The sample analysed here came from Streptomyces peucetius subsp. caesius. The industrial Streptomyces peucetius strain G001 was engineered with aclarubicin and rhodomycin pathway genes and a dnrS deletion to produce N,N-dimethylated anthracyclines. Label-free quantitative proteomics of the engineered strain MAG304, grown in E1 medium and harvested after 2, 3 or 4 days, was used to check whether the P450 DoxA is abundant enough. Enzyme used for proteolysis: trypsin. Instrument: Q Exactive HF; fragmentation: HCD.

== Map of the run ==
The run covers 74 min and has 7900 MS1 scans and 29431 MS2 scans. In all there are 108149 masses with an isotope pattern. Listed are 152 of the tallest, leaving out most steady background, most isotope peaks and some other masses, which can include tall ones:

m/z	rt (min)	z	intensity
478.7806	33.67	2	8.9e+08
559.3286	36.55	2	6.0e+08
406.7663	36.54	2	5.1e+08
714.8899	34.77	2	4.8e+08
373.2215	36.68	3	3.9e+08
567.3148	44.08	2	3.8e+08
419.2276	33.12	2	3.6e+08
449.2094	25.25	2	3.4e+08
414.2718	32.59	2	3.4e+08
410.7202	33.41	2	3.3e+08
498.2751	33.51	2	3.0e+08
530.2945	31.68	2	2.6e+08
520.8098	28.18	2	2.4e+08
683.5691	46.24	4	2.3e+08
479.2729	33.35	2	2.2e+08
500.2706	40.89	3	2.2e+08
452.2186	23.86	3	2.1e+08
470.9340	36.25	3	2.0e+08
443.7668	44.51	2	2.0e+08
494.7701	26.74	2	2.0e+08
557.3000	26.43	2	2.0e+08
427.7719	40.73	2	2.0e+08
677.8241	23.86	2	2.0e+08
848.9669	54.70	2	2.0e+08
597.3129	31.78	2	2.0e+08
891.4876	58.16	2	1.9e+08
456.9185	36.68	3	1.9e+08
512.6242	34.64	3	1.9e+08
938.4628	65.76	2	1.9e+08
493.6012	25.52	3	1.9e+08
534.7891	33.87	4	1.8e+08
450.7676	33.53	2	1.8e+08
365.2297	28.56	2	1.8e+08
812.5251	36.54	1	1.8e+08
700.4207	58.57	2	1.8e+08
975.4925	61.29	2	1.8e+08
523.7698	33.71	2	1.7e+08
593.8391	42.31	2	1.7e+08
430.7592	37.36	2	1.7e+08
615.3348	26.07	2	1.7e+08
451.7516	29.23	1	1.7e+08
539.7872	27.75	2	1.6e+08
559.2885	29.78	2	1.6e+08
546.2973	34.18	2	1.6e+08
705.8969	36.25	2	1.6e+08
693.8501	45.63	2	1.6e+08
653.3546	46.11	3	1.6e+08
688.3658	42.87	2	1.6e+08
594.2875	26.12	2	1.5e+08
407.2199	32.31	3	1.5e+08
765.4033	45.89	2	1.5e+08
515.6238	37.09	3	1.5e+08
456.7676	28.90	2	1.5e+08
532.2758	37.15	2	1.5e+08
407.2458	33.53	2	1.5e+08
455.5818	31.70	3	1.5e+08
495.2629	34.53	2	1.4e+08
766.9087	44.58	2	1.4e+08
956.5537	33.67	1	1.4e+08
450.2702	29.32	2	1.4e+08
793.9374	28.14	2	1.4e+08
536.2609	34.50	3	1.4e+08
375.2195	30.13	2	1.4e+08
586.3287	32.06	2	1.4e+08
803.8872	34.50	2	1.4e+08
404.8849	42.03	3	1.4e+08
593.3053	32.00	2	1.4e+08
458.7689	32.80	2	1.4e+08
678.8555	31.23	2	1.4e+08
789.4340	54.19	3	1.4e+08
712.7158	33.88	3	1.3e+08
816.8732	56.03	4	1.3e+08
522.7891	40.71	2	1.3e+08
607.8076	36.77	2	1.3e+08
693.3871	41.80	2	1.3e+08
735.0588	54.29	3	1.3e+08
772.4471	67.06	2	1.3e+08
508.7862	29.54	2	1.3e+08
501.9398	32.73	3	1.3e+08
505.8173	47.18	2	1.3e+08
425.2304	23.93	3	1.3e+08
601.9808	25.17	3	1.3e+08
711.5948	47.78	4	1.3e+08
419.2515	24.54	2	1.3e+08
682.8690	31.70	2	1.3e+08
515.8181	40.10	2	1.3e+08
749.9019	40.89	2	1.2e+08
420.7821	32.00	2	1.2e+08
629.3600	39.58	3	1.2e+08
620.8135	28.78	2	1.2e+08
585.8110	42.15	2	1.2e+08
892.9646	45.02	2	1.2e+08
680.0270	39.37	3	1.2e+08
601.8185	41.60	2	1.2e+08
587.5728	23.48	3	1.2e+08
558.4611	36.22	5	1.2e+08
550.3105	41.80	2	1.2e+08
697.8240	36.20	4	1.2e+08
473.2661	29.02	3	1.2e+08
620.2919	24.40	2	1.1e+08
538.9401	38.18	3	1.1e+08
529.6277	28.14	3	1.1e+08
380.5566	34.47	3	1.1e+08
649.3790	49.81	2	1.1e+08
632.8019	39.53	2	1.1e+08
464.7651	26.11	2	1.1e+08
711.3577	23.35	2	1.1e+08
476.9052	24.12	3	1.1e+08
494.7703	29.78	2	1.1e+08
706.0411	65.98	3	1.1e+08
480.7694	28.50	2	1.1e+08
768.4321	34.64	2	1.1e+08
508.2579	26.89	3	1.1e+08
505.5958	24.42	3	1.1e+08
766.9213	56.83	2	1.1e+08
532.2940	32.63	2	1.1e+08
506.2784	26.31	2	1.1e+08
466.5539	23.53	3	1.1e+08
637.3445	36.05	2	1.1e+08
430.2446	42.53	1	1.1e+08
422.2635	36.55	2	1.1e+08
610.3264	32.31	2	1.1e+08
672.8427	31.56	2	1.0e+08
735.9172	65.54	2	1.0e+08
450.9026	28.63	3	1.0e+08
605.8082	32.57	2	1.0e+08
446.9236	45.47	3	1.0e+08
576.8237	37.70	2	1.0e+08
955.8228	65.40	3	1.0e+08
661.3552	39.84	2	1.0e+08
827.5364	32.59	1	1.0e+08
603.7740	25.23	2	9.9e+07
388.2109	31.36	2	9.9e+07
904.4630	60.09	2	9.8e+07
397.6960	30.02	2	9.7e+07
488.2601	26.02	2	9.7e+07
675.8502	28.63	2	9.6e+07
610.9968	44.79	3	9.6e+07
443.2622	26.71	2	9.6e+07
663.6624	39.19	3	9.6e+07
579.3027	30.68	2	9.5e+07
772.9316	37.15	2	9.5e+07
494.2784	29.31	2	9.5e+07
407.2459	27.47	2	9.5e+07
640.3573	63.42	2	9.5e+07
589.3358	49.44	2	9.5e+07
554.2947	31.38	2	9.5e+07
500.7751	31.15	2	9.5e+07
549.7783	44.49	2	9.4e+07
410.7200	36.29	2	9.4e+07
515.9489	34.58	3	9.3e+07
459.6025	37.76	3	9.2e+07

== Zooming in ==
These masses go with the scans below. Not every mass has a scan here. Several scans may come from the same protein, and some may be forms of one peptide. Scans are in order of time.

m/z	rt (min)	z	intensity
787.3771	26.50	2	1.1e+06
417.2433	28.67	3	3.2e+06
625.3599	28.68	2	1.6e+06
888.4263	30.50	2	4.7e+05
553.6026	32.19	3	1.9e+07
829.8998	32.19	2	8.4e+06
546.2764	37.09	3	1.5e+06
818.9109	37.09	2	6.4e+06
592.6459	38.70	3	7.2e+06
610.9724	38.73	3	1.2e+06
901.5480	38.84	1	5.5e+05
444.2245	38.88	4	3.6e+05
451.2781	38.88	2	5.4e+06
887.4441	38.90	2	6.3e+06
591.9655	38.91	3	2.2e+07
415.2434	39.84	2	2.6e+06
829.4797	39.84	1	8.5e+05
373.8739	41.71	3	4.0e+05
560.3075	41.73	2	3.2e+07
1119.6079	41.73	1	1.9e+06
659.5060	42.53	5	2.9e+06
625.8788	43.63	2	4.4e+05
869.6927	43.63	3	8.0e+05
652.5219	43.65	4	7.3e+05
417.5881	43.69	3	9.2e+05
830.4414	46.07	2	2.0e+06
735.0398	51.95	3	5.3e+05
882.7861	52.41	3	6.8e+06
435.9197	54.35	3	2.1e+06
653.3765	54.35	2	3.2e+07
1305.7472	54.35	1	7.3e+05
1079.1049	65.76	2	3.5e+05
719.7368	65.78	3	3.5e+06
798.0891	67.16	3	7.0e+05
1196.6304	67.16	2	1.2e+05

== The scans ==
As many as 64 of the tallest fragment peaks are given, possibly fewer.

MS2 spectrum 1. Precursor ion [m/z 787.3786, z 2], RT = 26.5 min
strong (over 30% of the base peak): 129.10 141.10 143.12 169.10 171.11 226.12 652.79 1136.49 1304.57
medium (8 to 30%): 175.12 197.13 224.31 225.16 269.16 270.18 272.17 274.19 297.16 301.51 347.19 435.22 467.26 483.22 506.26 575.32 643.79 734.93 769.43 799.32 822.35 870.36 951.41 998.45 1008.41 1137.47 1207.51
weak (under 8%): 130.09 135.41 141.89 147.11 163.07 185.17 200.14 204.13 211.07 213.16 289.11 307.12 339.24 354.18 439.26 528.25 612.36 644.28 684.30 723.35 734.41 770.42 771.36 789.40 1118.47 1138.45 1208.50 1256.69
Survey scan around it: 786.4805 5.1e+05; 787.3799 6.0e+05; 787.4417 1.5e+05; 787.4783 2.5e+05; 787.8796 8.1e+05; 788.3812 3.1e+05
ID: GLVPAGAGESNDAKGSGS
Probability correct: 99%
Other possibilities: none
Protein: Sigma-70 family RNA polymerase sigma factor (OGH68_24415, A0ABY6IL79)
Ions assigned: 141.10 = int PA-CO, 143.12 = a2, 163.07 = y2, 169.10 = int PA, 171.11 = b2, 185.17 = int LV-CO, 197.13 = int VP, 200.14 = int AK, 213.16 = int LV, 226.12 = int PAG, 270.18 = b3, 289.11 = y4-H2O, 297.16 = int PAGA, 307.12 = y4, 354.18 = int PAGAG, 435.22 = y5, 483.22 = int PAGAGE, 506.26 = y6, 643.79 = y15-H2O 2+, 644.28 = y15-NH3 2+, 652.79 = y15 2+, 822.35 = y9, 951.41 = y10, 1008.41 = y11, 1118.47 = y13-H2O, 1136.49 = y13, 1207.51 = y14, 1304.57 = y15

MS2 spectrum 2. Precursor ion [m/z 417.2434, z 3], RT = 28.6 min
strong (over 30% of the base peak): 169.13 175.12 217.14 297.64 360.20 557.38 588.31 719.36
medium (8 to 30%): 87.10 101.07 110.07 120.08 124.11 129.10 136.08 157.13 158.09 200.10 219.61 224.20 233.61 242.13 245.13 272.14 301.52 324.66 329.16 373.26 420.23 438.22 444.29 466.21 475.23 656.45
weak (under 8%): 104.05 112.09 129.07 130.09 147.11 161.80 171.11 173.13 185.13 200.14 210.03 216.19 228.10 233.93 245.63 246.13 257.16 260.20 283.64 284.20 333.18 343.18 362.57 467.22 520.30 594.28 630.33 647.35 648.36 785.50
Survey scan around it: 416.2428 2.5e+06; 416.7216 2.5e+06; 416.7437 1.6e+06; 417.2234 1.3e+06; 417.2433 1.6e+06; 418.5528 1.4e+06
ID: RNGHEVLAVVR
Probability correct: 99%
Other possibilities: none
Ions assigned: 110.07 = imm H, 112.09 = imm R-NH3, 158.09 = y1-NH3, 175.12 = y1, 257.16 = y2-NH3, 284.20 = int VLA, 297.64 = b5 2+, 373.26 = y3, 444.29 = y4, 557.38 = y5, 594.28 = b5, 656.45 = y6, 785.50 = y7

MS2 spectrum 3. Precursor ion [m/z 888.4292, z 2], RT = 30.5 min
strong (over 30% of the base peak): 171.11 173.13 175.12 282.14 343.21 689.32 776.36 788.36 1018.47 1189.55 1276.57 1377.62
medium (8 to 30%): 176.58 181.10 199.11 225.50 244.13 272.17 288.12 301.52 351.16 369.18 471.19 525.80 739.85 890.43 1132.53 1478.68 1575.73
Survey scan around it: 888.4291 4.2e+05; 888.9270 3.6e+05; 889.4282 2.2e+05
ID: SLPTTSGNELSGSSDAPR
Probability correct: 99%
Other possibilities: none
Ions assigned: 171.11 = int PT-CO, 173.13 = a2, 175.12 = y1, 181.10 = int PT-H2O, 199.11 = int PT, 272.17 = y2, 343.21 = y3, 689.32 = y7, 739.85 = y15 2+, 776.36 = y8, 788.36 = y16 2+, 1018.47 = y10, 1132.53 = y11, 1189.55 = y12, 1276.57 = y13, 1377.62 = y14, 1478.68 = y15, 1575.73 = y16

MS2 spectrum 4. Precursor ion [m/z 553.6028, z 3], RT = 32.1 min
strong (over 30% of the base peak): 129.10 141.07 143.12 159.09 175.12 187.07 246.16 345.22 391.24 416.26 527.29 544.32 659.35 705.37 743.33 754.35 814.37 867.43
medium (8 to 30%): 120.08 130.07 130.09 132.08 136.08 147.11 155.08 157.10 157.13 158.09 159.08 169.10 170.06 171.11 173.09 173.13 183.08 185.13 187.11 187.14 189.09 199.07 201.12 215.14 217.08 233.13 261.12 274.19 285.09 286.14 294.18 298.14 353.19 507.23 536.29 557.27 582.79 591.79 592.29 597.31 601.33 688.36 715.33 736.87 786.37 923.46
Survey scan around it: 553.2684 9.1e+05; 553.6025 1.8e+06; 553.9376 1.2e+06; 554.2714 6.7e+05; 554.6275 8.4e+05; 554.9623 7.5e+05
ID: ADVDRGEAWDQAVAR
Probability correct: 99%
Other possibilities: none
Ions assigned: 143.12 = int AV-CO, 158.09 = y1-NH3, 159.08 = a2, 159.09 = imm W, 171.11 = int AV, 175.12 = y1, 187.07 = b2, 246.16 = y2, 286.14 = b3, 345.22 = y3, 416.26 = y4, 527.29 = y5-NH3, 544.32 = y5, 557.27 = b5, 659.35 = y6, 715.33 = a7, 736.87 = y13 2+, 743.33 = b7, 786.37 = a8, 814.37 = b8

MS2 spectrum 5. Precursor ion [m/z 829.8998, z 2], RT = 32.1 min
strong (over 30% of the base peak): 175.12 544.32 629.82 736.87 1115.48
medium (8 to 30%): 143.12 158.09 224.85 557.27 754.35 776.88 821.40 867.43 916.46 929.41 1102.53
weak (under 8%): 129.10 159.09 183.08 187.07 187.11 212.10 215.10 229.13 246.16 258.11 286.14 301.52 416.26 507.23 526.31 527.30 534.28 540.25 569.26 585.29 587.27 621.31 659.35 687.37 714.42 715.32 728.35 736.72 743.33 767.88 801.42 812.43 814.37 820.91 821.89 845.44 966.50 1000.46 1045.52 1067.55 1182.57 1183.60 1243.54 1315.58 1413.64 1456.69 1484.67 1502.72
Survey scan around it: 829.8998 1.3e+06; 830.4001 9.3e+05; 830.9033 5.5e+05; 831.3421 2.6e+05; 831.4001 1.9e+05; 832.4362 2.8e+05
The same neutral mass as scan 4, in a different charge state and at about the same time. The peaks in common include scan 4's b7, b8, y1, y2, y4, y5, y6 and y13 2+.
ID: ADVDRGEAWDQAVAR
Probability correct: 99%
Other possibilities: none
Ions assigned: 158.09 = y1-NH3, 159.09 = imm W, 175.12 = y1, 187.07 = b2, 187.11 = int DV-CO, 215.10 = int DV, 229.13 = y2-NH3, 246.16 = y2, 258.11 = int GEA, 286.14 = b3, 416.26 = y4, 527.30 = y5-NH3, 544.32 = y5, 557.27 = b5, 621.31 = y11-NH3 2+, 629.82 = y11 2+, 659.35 = y6, 728.35 = y13-NH3 2+, 736.87 = y13 2+, 743.33 = b7, 814.37 = b8, 845.44 = y7, 916.46 = y8, 1000.46 = b9, 1102.53 = y10, 1115.48 = b10, 1243.54 = b11, 1413.64 = b13, 1456.69 = a14, 1484.67 = b14

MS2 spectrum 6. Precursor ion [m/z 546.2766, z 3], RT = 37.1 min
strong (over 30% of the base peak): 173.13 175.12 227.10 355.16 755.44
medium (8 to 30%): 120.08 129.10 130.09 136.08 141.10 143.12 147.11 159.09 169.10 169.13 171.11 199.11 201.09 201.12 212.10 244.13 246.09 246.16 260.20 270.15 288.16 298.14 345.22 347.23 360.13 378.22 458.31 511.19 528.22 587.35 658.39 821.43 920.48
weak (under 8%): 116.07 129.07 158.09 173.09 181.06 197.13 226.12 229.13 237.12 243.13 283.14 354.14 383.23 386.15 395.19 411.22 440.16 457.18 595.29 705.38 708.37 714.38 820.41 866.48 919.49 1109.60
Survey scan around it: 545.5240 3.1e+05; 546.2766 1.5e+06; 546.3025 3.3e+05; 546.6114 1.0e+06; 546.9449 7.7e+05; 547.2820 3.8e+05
ID: MNNPAPEQPAELVAR
Probability correct: 99%
Other possibilities: none
Ions assigned: 141.10 = int PA-CO, 143.12 = int VA-CO, 158.09 = y1-NH3, 169.10 = int PA, 171.11 = int VA, 173.09 = int AE-CO, 175.12 = y1, 199.11 = int PE-CO, 201.09 = int AE, 212.10 = int NP, 226.12 = int QP, 227.10 = int PE, 229.13 = y2-NH3, 243.13 = int EL, 246.09 = b2, 246.16 = y2, 283.14 = int NPA, 298.14 = int APE, 345.22 = y3, 355.16 = int PEQ, 360.13 = b3, 378.22 = y7 2+, 395.19 = int PAPE, 411.22 = int PAEL, 440.16 = b4-NH3, 457.18 = b4, 458.31 = y4, 511.19 = b5-NH3, 528.22 = b5, 587.35 = y5, 658.39 = y6, 755.44 = y7, 866.48 = y8-NH3, 1109.60 = y10

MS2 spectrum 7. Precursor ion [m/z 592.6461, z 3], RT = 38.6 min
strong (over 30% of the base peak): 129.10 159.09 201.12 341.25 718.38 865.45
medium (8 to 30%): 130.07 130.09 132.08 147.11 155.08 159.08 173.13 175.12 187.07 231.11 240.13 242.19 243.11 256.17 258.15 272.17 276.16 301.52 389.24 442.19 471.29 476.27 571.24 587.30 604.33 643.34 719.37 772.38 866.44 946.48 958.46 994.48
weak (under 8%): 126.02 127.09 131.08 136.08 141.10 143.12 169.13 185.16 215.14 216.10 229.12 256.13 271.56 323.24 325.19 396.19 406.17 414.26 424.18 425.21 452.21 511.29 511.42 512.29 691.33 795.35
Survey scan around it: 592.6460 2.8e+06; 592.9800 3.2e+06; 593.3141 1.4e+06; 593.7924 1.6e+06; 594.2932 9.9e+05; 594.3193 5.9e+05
ID: IKVPGTGEEFNQSLEK
Probability correct: 99%
Other possibilities: none
Ions assigned: 129.10 = y1-H2O, 130.07 = y2-NH3 2+, 130.09 = y1-NH3, 147.11 = y1, 216.10 = int GTG, 242.19 = b2, 256.13 = int PGT, 258.15 = y2-H2O, 276.16 = y2, 323.24 = b3-H2O, 341.25 = b3, 389.24 = y3, 442.19 = int PGTGE, 476.27 = y4, 571.24 = int PGTGEE, 587.30 = y5-NH3, 604.33 = y5, 718.38 = y6, 865.45 = y7, 994.48 = y8

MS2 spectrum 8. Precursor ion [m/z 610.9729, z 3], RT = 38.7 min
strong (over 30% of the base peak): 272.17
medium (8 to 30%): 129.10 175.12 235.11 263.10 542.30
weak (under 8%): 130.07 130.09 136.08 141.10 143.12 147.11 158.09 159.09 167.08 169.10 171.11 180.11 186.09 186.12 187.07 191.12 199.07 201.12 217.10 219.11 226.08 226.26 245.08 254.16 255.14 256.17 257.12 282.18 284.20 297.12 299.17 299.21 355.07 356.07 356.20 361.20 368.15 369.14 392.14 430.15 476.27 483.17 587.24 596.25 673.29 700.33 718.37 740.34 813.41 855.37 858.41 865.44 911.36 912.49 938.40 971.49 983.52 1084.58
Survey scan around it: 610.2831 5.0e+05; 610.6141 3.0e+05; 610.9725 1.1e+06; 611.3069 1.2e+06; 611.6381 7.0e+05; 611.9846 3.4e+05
ID: FDENAAVILK[Carbamidomethyl]NDGDPR
Probability correct: 75%
Other possibilities: none
Protein: Large ribosomal subunit protein uL14 (rplN, A0ABY6IA51), if the peptide is right
Ions assigned: 143.12 = int AV-CO, 158.09 = y1-NH3, 171.11 = int AV, 175.12 = y1, 186.09 = int NA, 235.11 = a2, 245.08 = int DE, 254.16 = y2-H2O, 255.14 = y2-NH3, 257.12 = int NAA, 263.10 = b2, 272.17 = y2, 284.20 = int AVI, 299.21 = int LK[Carbamidomethyl], 356.20 = int NAAV, 392.14 = b3, 430.15 = int DENA, 673.29 = y6, 858.41 = y7, 971.49 = y8, 1084.58 = y9

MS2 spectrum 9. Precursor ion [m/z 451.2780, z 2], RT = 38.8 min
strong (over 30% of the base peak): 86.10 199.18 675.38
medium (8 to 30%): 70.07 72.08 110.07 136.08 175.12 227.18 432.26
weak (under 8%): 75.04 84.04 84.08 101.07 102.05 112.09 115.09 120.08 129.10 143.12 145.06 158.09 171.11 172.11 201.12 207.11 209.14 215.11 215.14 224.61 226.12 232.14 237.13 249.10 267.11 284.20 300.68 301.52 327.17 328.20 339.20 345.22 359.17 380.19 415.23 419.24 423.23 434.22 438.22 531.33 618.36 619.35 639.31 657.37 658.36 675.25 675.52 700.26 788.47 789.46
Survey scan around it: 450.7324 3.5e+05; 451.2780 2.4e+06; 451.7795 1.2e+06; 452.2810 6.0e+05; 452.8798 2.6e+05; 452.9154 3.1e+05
ID: LLGSVSLGR
Probability correct: 99%
Other possibilities: none
Ions assigned: 72.08 = imm V, 86.10 = imm L/I, 112.09 = imm R-NH3, 143.12 = int LG-CO, 145.06 = int GS, 158.09 = y1-NH3, 171.11 = int LG, 175.12 = y1, 199.18 = a2, 201.12 = int SL, 215.11 = y2-NH3, 227.18 = b2, 232.14 = y2, 284.20 = b3, 300.68 = y6-H2O 2+, 328.20 = y3-NH3, 345.22 = y3, 415.23 = y4-NH3, 432.26 = y4, 531.33 = y5, 618.36 = y6, 657.37 = y7-H2O, 658.36 = y7-NH3, 675.38 = y7, 788.47 = y8

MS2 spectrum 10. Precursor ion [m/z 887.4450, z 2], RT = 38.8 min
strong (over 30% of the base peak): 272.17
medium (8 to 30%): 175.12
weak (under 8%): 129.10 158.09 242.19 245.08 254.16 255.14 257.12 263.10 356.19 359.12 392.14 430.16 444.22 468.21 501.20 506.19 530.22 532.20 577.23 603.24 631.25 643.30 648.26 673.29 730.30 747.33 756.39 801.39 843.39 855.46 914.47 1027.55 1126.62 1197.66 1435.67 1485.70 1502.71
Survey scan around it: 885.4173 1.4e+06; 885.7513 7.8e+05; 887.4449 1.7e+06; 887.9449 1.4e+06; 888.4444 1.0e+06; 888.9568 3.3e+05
ID: FDENAAVILKNDGDPR
Probability correct: 99%
Other possibilities: none
Protein: Large ribosomal subunit protein uL14 (rplN, A0ABY6IA51)
Ions assigned: 158.09 = y1-NH3, 175.12 = y1, 242.19 = int LK, 245.08 = int DE, 254.16 = y2-H2O, 255.14 = y2-NH3, 257.12 = int NAA, 263.10 = b2, 272.17 = y2, 356.19 = int NAAV, 359.12 = int DEN, 392.14 = b3, 430.16 = int DENA, 444.22 = y4, 506.19 = b4, 577.23 = b5, 648.26 = b6, 673.29 = y6, 730.30 = b7-NH3, 747.33 = b7, 756.39 = y14 2+, 801.39 = y7, 843.39 = b8-NH3, 914.47 = y8, 1027.55 = y9, 1126.62 = y10, 1197.66 = y11, 1502.71 = b14

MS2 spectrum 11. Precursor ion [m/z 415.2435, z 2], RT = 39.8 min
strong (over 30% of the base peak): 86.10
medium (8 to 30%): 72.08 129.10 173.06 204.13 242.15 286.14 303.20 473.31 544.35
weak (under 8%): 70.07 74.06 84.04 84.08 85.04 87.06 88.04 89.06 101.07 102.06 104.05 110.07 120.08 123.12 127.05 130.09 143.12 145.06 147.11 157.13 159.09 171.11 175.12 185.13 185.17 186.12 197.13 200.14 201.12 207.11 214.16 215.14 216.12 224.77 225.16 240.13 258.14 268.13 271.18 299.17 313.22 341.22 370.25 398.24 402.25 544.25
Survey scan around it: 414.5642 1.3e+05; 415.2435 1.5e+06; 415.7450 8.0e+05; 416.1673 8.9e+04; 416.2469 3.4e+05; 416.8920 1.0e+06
ID: DGLAGLVGK
Probability correct: 99%
Other possibilities: none
Ions assigned: 72.08 = imm V, 84.08 = imm K-NH3, 86.10 = imm L/I, 88.04 = a1, 129.10 = y1-H2O, 130.09 = y1-NH3, 143.12 = int GL-CO, 145.06 = a2, 147.11 = y1, 157.13 = int LA-CO, 171.11 = int GL, 173.06 = b2, 185.13 = int LA, 186.12 = y2-H2O, 204.13 = y2, 242.15 = int GLA, 258.14 = a3, 268.13 = b3-H2O, 286.14 = b3, 299.17 = int GLAG, 303.20 = y3, 341.22 = int AGLV, 473.31 = y5, 544.35 = y6

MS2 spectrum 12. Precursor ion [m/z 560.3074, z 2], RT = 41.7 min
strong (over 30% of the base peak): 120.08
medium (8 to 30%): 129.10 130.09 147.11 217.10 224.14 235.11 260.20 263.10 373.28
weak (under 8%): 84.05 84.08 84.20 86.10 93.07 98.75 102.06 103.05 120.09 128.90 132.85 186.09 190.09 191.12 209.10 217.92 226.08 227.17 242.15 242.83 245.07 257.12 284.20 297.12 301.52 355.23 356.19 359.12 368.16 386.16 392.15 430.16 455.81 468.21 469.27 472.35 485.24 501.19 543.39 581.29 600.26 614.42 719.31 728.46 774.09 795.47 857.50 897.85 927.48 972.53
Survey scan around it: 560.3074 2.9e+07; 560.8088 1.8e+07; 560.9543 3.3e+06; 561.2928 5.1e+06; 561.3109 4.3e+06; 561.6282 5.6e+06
Relative to scan 10, this peptide measures about 654.28 Da lighter. Shared peaks include scan 10's b2 and b3. Moved by the same mass: that scan's y7 to 147.11 (y1 here), y8 to 260.20 (y2 here), y9 to 373.28 (y3 here), y10 to 472.35 (y4 here), y11 to 543.39 (y5 here).
ID: FDENAAVILK
Probability correct: 99%
Other possibilities: none
Protein: Large ribosomal subunit protein uL14 (rplN, A0ABY6IA51)
Ions assigned: 84.05 = imm E-H2O, 84.08 = imm K-NH3, 86.10 = imm L/I, 102.06 = imm E, 120.08 = imm F, 129.10 = y1-H2O, 130.09 = y1-NH3, 147.11 = y1, 186.09 = int NA, 227.17 = int IL, 235.11 = a2, 242.15 = int AAV, 245.07 = int DE, 257.12 = int NAA, 260.20 = y2, 263.10 = b2, 284.20 = int AVI, 355.23 = int AAVI, 356.19 = int NAAV, 359.12 = int DEN, 373.28 = y3, 386.16 = int ENAA, 392.15 = b3, 430.16 = int DENA, 472.35 = y4, 543.39 = y5, 614.42 = y6, 728.46 = y7, 857.50 = y8, 972.53 = y9

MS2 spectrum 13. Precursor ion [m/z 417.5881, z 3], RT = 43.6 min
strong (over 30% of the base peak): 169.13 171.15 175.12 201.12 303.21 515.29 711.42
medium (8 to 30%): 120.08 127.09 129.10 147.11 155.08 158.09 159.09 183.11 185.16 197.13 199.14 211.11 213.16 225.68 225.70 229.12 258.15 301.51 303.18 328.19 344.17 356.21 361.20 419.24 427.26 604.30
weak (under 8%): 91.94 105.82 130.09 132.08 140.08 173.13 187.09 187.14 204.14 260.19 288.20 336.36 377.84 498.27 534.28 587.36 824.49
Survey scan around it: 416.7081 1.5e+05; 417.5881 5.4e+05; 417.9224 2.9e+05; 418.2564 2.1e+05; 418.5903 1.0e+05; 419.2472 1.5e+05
ID: VVLDIPVPDKR
Probability correct: 99%
Other possibilities: none
Ions assigned: 158.09 = y1-NH3, 169.13 = int PV-CO, 171.15 = a2, 175.12 = y1, 185.16 = int VL-CO, 197.13 = int PV, 199.14 = b2, 201.12 = int LD-CO, 213.16 = int VL, 229.12 = int LD, 258.15 = y4 2+, 303.21 = y2, 328.19 = int VLD, 356.21 = y6 2+, 427.26 = b4, 498.27 = y4-NH3, 515.29 = y4, 711.42 = y6, 824.49 = y7

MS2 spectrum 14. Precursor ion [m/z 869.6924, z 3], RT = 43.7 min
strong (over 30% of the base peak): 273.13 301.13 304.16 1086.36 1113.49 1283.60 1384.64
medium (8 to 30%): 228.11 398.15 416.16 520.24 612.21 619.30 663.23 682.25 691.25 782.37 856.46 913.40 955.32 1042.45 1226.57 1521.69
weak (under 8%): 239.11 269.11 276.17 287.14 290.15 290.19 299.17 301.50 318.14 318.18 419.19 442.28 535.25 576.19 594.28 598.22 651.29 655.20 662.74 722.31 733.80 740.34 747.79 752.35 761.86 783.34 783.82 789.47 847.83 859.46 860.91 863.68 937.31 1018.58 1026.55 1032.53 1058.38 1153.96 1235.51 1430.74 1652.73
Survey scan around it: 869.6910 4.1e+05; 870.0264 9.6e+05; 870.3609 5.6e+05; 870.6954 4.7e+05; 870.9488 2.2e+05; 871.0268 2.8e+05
ID: HYDC[Carbamidomethyl]SYEMHTGLAEMYVTDER
Probability correct: 99%
Other possibilities: none
Ions assigned: 239.11 = int HT, 269.11 = int MH, 273.13 = a2, 287.14 = y2-NH3, 301.13 = b2, 304.16 = y2, 398.15 = b3-H2O, 416.16 = b3, 419.19 = y3, 520.24 = y4, 576.19 = b4, 612.21 = b9 2+, 619.30 = y5, 662.74 = b10 2+, 663.23 = b5, 682.25 = b11-H2O 2+, 691.25 = b11 2+, 747.79 = b12 2+, 752.35 = y13-H2O 2+, 782.37 = y6, 847.83 = b14 2+, 863.68 = parent-H2O 3+, 913.40 = y7, 937.31 = b7-H2O, 955.32 = b7, 1042.45 = y8, 1058.38 = a8, 1086.36 = b8, 1113.49 = y9, 1153.96 = y19 2+, 1226.57 = y10, 1235.51 = y20 2+, 1283.60 = y11, 1384.64 = y12, 1521.69 = y13, 1652.73 = y14

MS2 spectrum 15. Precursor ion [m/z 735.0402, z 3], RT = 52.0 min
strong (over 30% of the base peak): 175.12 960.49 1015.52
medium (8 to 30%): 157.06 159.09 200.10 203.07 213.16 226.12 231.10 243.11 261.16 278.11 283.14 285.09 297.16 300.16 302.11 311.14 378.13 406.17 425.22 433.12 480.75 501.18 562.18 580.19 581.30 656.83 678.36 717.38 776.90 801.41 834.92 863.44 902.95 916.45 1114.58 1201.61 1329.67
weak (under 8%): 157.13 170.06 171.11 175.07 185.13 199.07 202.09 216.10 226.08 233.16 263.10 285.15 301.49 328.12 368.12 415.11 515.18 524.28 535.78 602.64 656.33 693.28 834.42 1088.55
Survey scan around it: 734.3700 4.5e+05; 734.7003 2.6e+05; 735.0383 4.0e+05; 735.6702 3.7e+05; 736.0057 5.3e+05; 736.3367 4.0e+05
ID: WDTELAGVQSVVDSSHTTLR picked at isotope +2
Probability correct: 90%
Other possibilities: none
Ions assigned: 159.09 = imm W, 175.12 = y1, 285.15 = int GVQ, 302.11 = b2, 656.33 = y12-H2O 2+, 656.83 = y12-NH3 2+, 801.41 = y7, 916.45 = y8, 1015.52 = y9, 1114.58 = y10, 1201.61 = y11, 1329.67 = y12

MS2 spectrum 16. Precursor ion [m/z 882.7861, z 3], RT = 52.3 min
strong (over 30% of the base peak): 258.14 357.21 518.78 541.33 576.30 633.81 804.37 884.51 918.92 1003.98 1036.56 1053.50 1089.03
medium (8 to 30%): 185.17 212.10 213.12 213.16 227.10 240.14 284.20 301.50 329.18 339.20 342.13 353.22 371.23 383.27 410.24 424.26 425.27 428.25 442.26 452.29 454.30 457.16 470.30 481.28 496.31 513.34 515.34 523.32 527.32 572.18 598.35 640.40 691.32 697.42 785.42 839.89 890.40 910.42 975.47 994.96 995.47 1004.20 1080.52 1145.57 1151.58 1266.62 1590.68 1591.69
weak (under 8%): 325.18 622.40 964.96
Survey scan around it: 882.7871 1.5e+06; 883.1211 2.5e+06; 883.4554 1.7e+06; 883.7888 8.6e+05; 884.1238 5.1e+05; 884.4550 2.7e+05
ID: SAVVLAVGLGTAPEDDDAYGTEALRR
Probability correct: 99%
Other possibilities: none
Ions assigned: 185.17 = int VL-CO, 213.16 = int VL, 227.10 = int PE, 240.14 = b3-H2O, 258.14 = b3, 284.20 = int VLA, 329.18 = int GLGT, 339.20 = b4-H2O, 342.13 = int PED, 357.21 = b4, 383.27 = int AVVL, 452.29 = b5-H2O, 457.16 = int PEDD, 470.30 = b5, 513.34 = a6, 515.34 = y4, 518.78 = y9 2+, 523.32 = b6-H2O, 541.33 = b6, 572.18 = int PEDDD, 576.30 = y10 2+, 622.40 = b7-H2O, 633.81 = y11 2+, 640.40 = b7, 691.32 = y12 2+, 697.42 = b8, 785.42 = y7-NH3, 804.37 = y14 2+, 839.89 = y15 2+, 890.40 = y16 2+, 910.42 = y17-NH3 2+, 918.92 = y17 2+, 975.47 = y18 2+, 994.96 = y19-H2O 2+, 995.47 = y19-NH3 2+, 1003.98 = y19 2+, 1036.56 = y9, 1053.50 = y20 2+, 1080.52 = y21-NH3 2+, 1089.03 = y21 2+, 1145.57 = y22 2+, 1151.58 = y10, 1266.62 = y11, 1590.68 = y14-NH3, 1591.69 = y14-NH3 M+1

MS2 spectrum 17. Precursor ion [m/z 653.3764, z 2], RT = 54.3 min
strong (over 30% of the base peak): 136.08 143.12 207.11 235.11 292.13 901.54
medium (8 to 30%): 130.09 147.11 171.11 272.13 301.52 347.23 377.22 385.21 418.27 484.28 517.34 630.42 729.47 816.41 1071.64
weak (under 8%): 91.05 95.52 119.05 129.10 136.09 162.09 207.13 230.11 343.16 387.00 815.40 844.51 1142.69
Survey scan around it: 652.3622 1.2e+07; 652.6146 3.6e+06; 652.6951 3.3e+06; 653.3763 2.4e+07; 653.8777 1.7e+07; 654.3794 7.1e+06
ID: YAGIGDVIVATVK
Probability correct: 99%
Other possibilities: none
Protein: Large ribosomal subunit protein uL14 (rplN, A0ABY6IA51)
Ions assigned: 129.10 = y1-H2O, 130.09 = y1-NH3, 136.08 = imm Y, 143.12 = int GI-CO, 147.11 = y1, 171.11 = int GI, 207.11 = a2, 235.11 = b2, 272.13 = int GDV, 292.13 = b3, 347.23 = y3, 385.21 = int IGDV, 418.27 = y4, 517.34 = y5, 630.42 = y6, 844.51 = y8, 901.54 = y9, 1071.64 = y11, 1142.69 = y12

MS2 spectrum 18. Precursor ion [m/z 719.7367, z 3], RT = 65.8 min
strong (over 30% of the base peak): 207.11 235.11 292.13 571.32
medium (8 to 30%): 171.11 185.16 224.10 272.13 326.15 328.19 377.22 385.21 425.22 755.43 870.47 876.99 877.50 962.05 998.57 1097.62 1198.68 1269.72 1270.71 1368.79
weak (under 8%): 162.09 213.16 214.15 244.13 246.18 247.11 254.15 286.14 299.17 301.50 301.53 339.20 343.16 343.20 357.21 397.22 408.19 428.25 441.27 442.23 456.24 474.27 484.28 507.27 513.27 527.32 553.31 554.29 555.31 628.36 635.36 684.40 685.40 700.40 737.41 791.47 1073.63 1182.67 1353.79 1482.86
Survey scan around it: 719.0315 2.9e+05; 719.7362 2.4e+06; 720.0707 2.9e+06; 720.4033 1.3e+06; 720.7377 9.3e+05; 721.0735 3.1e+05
Compared with scan 17, the neutral mass is about 851.45 Da heavier. Recurring here: that scan's b2 and b3. Shifted by that mass: that scan's y1 to 998.57 (y10 here), y3 to 1198.68 (y12 here), y4 to 1269.72 (y13 here), y5 to 1368.79 (y14 here).
ID: YAGIGDVIVATVKDAIPGGNVK
Probability correct: 99%
Other possibilities: none
Protein: Large ribosomal subunit protein uL14 (rplN, A0ABY6IA51)
Ions assigned: 171.11 = int GI, 185.16 = int VI-CO, 207.11 = a2, 213.16 = int VI, 235.11 = b2, 244.13 = int KD, 246.18 = y2, 272.13 = int GDV, 292.13 = b3, 299.17 = int AGIG, 326.15 = int PGGN, 328.19 = int DVI, 339.20 = int AIPG, 343.16 = int GIGD, 343.20 = y3-NH3, 385.21 = int IGDV, 425.22 = int PGGNV, 428.25 = int KDAI, 474.27 = y5, 554.29 = y6-NH3, 571.32 = y6, 635.36 = y13 2+, 684.40 = y7, 737.41 = b15 2+, 755.43 = y8, 870.47 = y9, 876.99 = y18 2+, 877.50 = y18 2+ M+1, 962.05 = y20 2+, 998.57 = y10, 1097.62 = y11, 1198.68 = y12, 1269.72 = y13, 1270.71 = b13-NH3, 1368.79 = y14

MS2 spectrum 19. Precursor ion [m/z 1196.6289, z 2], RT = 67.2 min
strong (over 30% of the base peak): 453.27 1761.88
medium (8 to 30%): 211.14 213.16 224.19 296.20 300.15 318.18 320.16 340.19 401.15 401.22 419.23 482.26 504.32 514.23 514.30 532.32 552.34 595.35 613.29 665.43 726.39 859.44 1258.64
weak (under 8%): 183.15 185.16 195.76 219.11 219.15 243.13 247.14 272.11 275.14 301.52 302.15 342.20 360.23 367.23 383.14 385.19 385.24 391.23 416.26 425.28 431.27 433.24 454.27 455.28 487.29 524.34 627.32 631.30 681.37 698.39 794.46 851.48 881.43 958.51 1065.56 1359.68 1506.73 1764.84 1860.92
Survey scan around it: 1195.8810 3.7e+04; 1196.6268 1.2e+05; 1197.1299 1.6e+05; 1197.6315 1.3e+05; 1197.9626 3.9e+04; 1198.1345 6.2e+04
ID: TAFVLVPGTFTGGWVWQEVAAR
Probability correct: 90%
Other possibilities: none
Ions assigned: 300.15 = int EVA, 302.15 = b3-H2O, 318.18 = int AFV, 320.16 = b3, 360.23 = int FVL, 367.23 = int LVPG, 391.23 = a4, 401.22 = b4-H2O, 416.26 = y4, 419.23 = b4, 431.27 = int AFVL, 504.32 = a5, 514.30 = b5-H2O, 532.32 = b5, 859.44 = y7, 881.43 = y16 2+, 958.51 = y8, 1258.64 = y11, 1359.68 = y12, 1506.73 = y13, 1761.88 = y16, 1860.92 = y17

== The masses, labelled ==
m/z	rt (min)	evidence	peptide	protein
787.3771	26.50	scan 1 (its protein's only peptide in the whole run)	GLVPAGAGESNDAKGSGS	Sigma-70 family RNA polymerase sigma factor (A0ABY6IL79) (rests on one peptide)
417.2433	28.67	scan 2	RNGHEVLAVVR	-
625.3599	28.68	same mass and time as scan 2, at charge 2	RNGHEVLAVVR	-
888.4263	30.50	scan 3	SLPTTSGNELSGSSDAPR	-
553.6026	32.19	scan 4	ADVDRGEAWDQAVAR	-
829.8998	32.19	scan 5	ADVDRGEAWDQAVAR	-
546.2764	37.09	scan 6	MNNPAPEQPAELVAR	-
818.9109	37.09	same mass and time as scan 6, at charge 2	MNNPAPEQPAELVAR	-
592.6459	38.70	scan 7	IKVPGTGEEFNQSLEK	-
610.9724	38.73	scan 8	FDENAAVILK[Carbamidomethyl]NDGDPR (uncertain)	rplN, if the peptide is right
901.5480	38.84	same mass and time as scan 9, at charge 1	LLGSVSLGR	-
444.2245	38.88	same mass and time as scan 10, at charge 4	FDENAAVILKNDGDPR	rplN
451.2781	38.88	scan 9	LLGSVSLGR	-
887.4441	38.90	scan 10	FDENAAVILKNDGDPR	rplN
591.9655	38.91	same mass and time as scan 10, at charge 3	FDENAAVILKNDGDPR	rplN
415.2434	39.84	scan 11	DGLAGLVGK	-
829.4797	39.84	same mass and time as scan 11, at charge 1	DGLAGLVGK	-
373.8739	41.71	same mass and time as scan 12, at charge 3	FDENAAVILK	rplN
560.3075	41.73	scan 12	FDENAAVILK	rplN
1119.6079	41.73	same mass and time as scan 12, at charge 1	FDENAAVILK	rplN
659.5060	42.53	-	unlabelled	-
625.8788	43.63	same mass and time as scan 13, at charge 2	VVLDIPVPDKR	-
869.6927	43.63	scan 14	HYDC[Carbamidomethyl]SYEMHTGLAEMYVTDER	-
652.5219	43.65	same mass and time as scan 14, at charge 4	HYDC[Carbamidomethyl]SYEMHTGLAEMYVTDER	-
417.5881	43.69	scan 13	VVLDIPVPDKR	-
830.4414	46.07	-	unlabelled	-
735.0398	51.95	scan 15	WDTELAGVQSVVDSSHTTLR picked at isotope +2	-
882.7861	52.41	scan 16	SAVVLAVGLGTAPEDDDAYGTEALRR	-
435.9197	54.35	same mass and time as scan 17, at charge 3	YAGIGDVIVATVK	rplN
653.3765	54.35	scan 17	YAGIGDVIVATVK	rplN
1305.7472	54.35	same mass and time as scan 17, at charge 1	YAGIGDVIVATVK	rplN
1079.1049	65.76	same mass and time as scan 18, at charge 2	YAGIGDVIVATVKDAIPGGNVK	rplN
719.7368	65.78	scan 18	YAGIGDVIVATVKDAIPGGNVK	rplN
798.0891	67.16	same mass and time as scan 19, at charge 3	TAFVLVPGTFTGGWVWQEVAAR	-
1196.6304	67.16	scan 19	TAFVLVPGTFTGGWVWQEVAAR	-

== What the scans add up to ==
- Scans 10, 12, 17 and 18: 4 peptides of Large ribosomal subunit protein uL14 (rplN, A0ABY6IA51). These scans cover residues 32-53 and 79-94 of its 122 residues. Scan 8 may belong here too.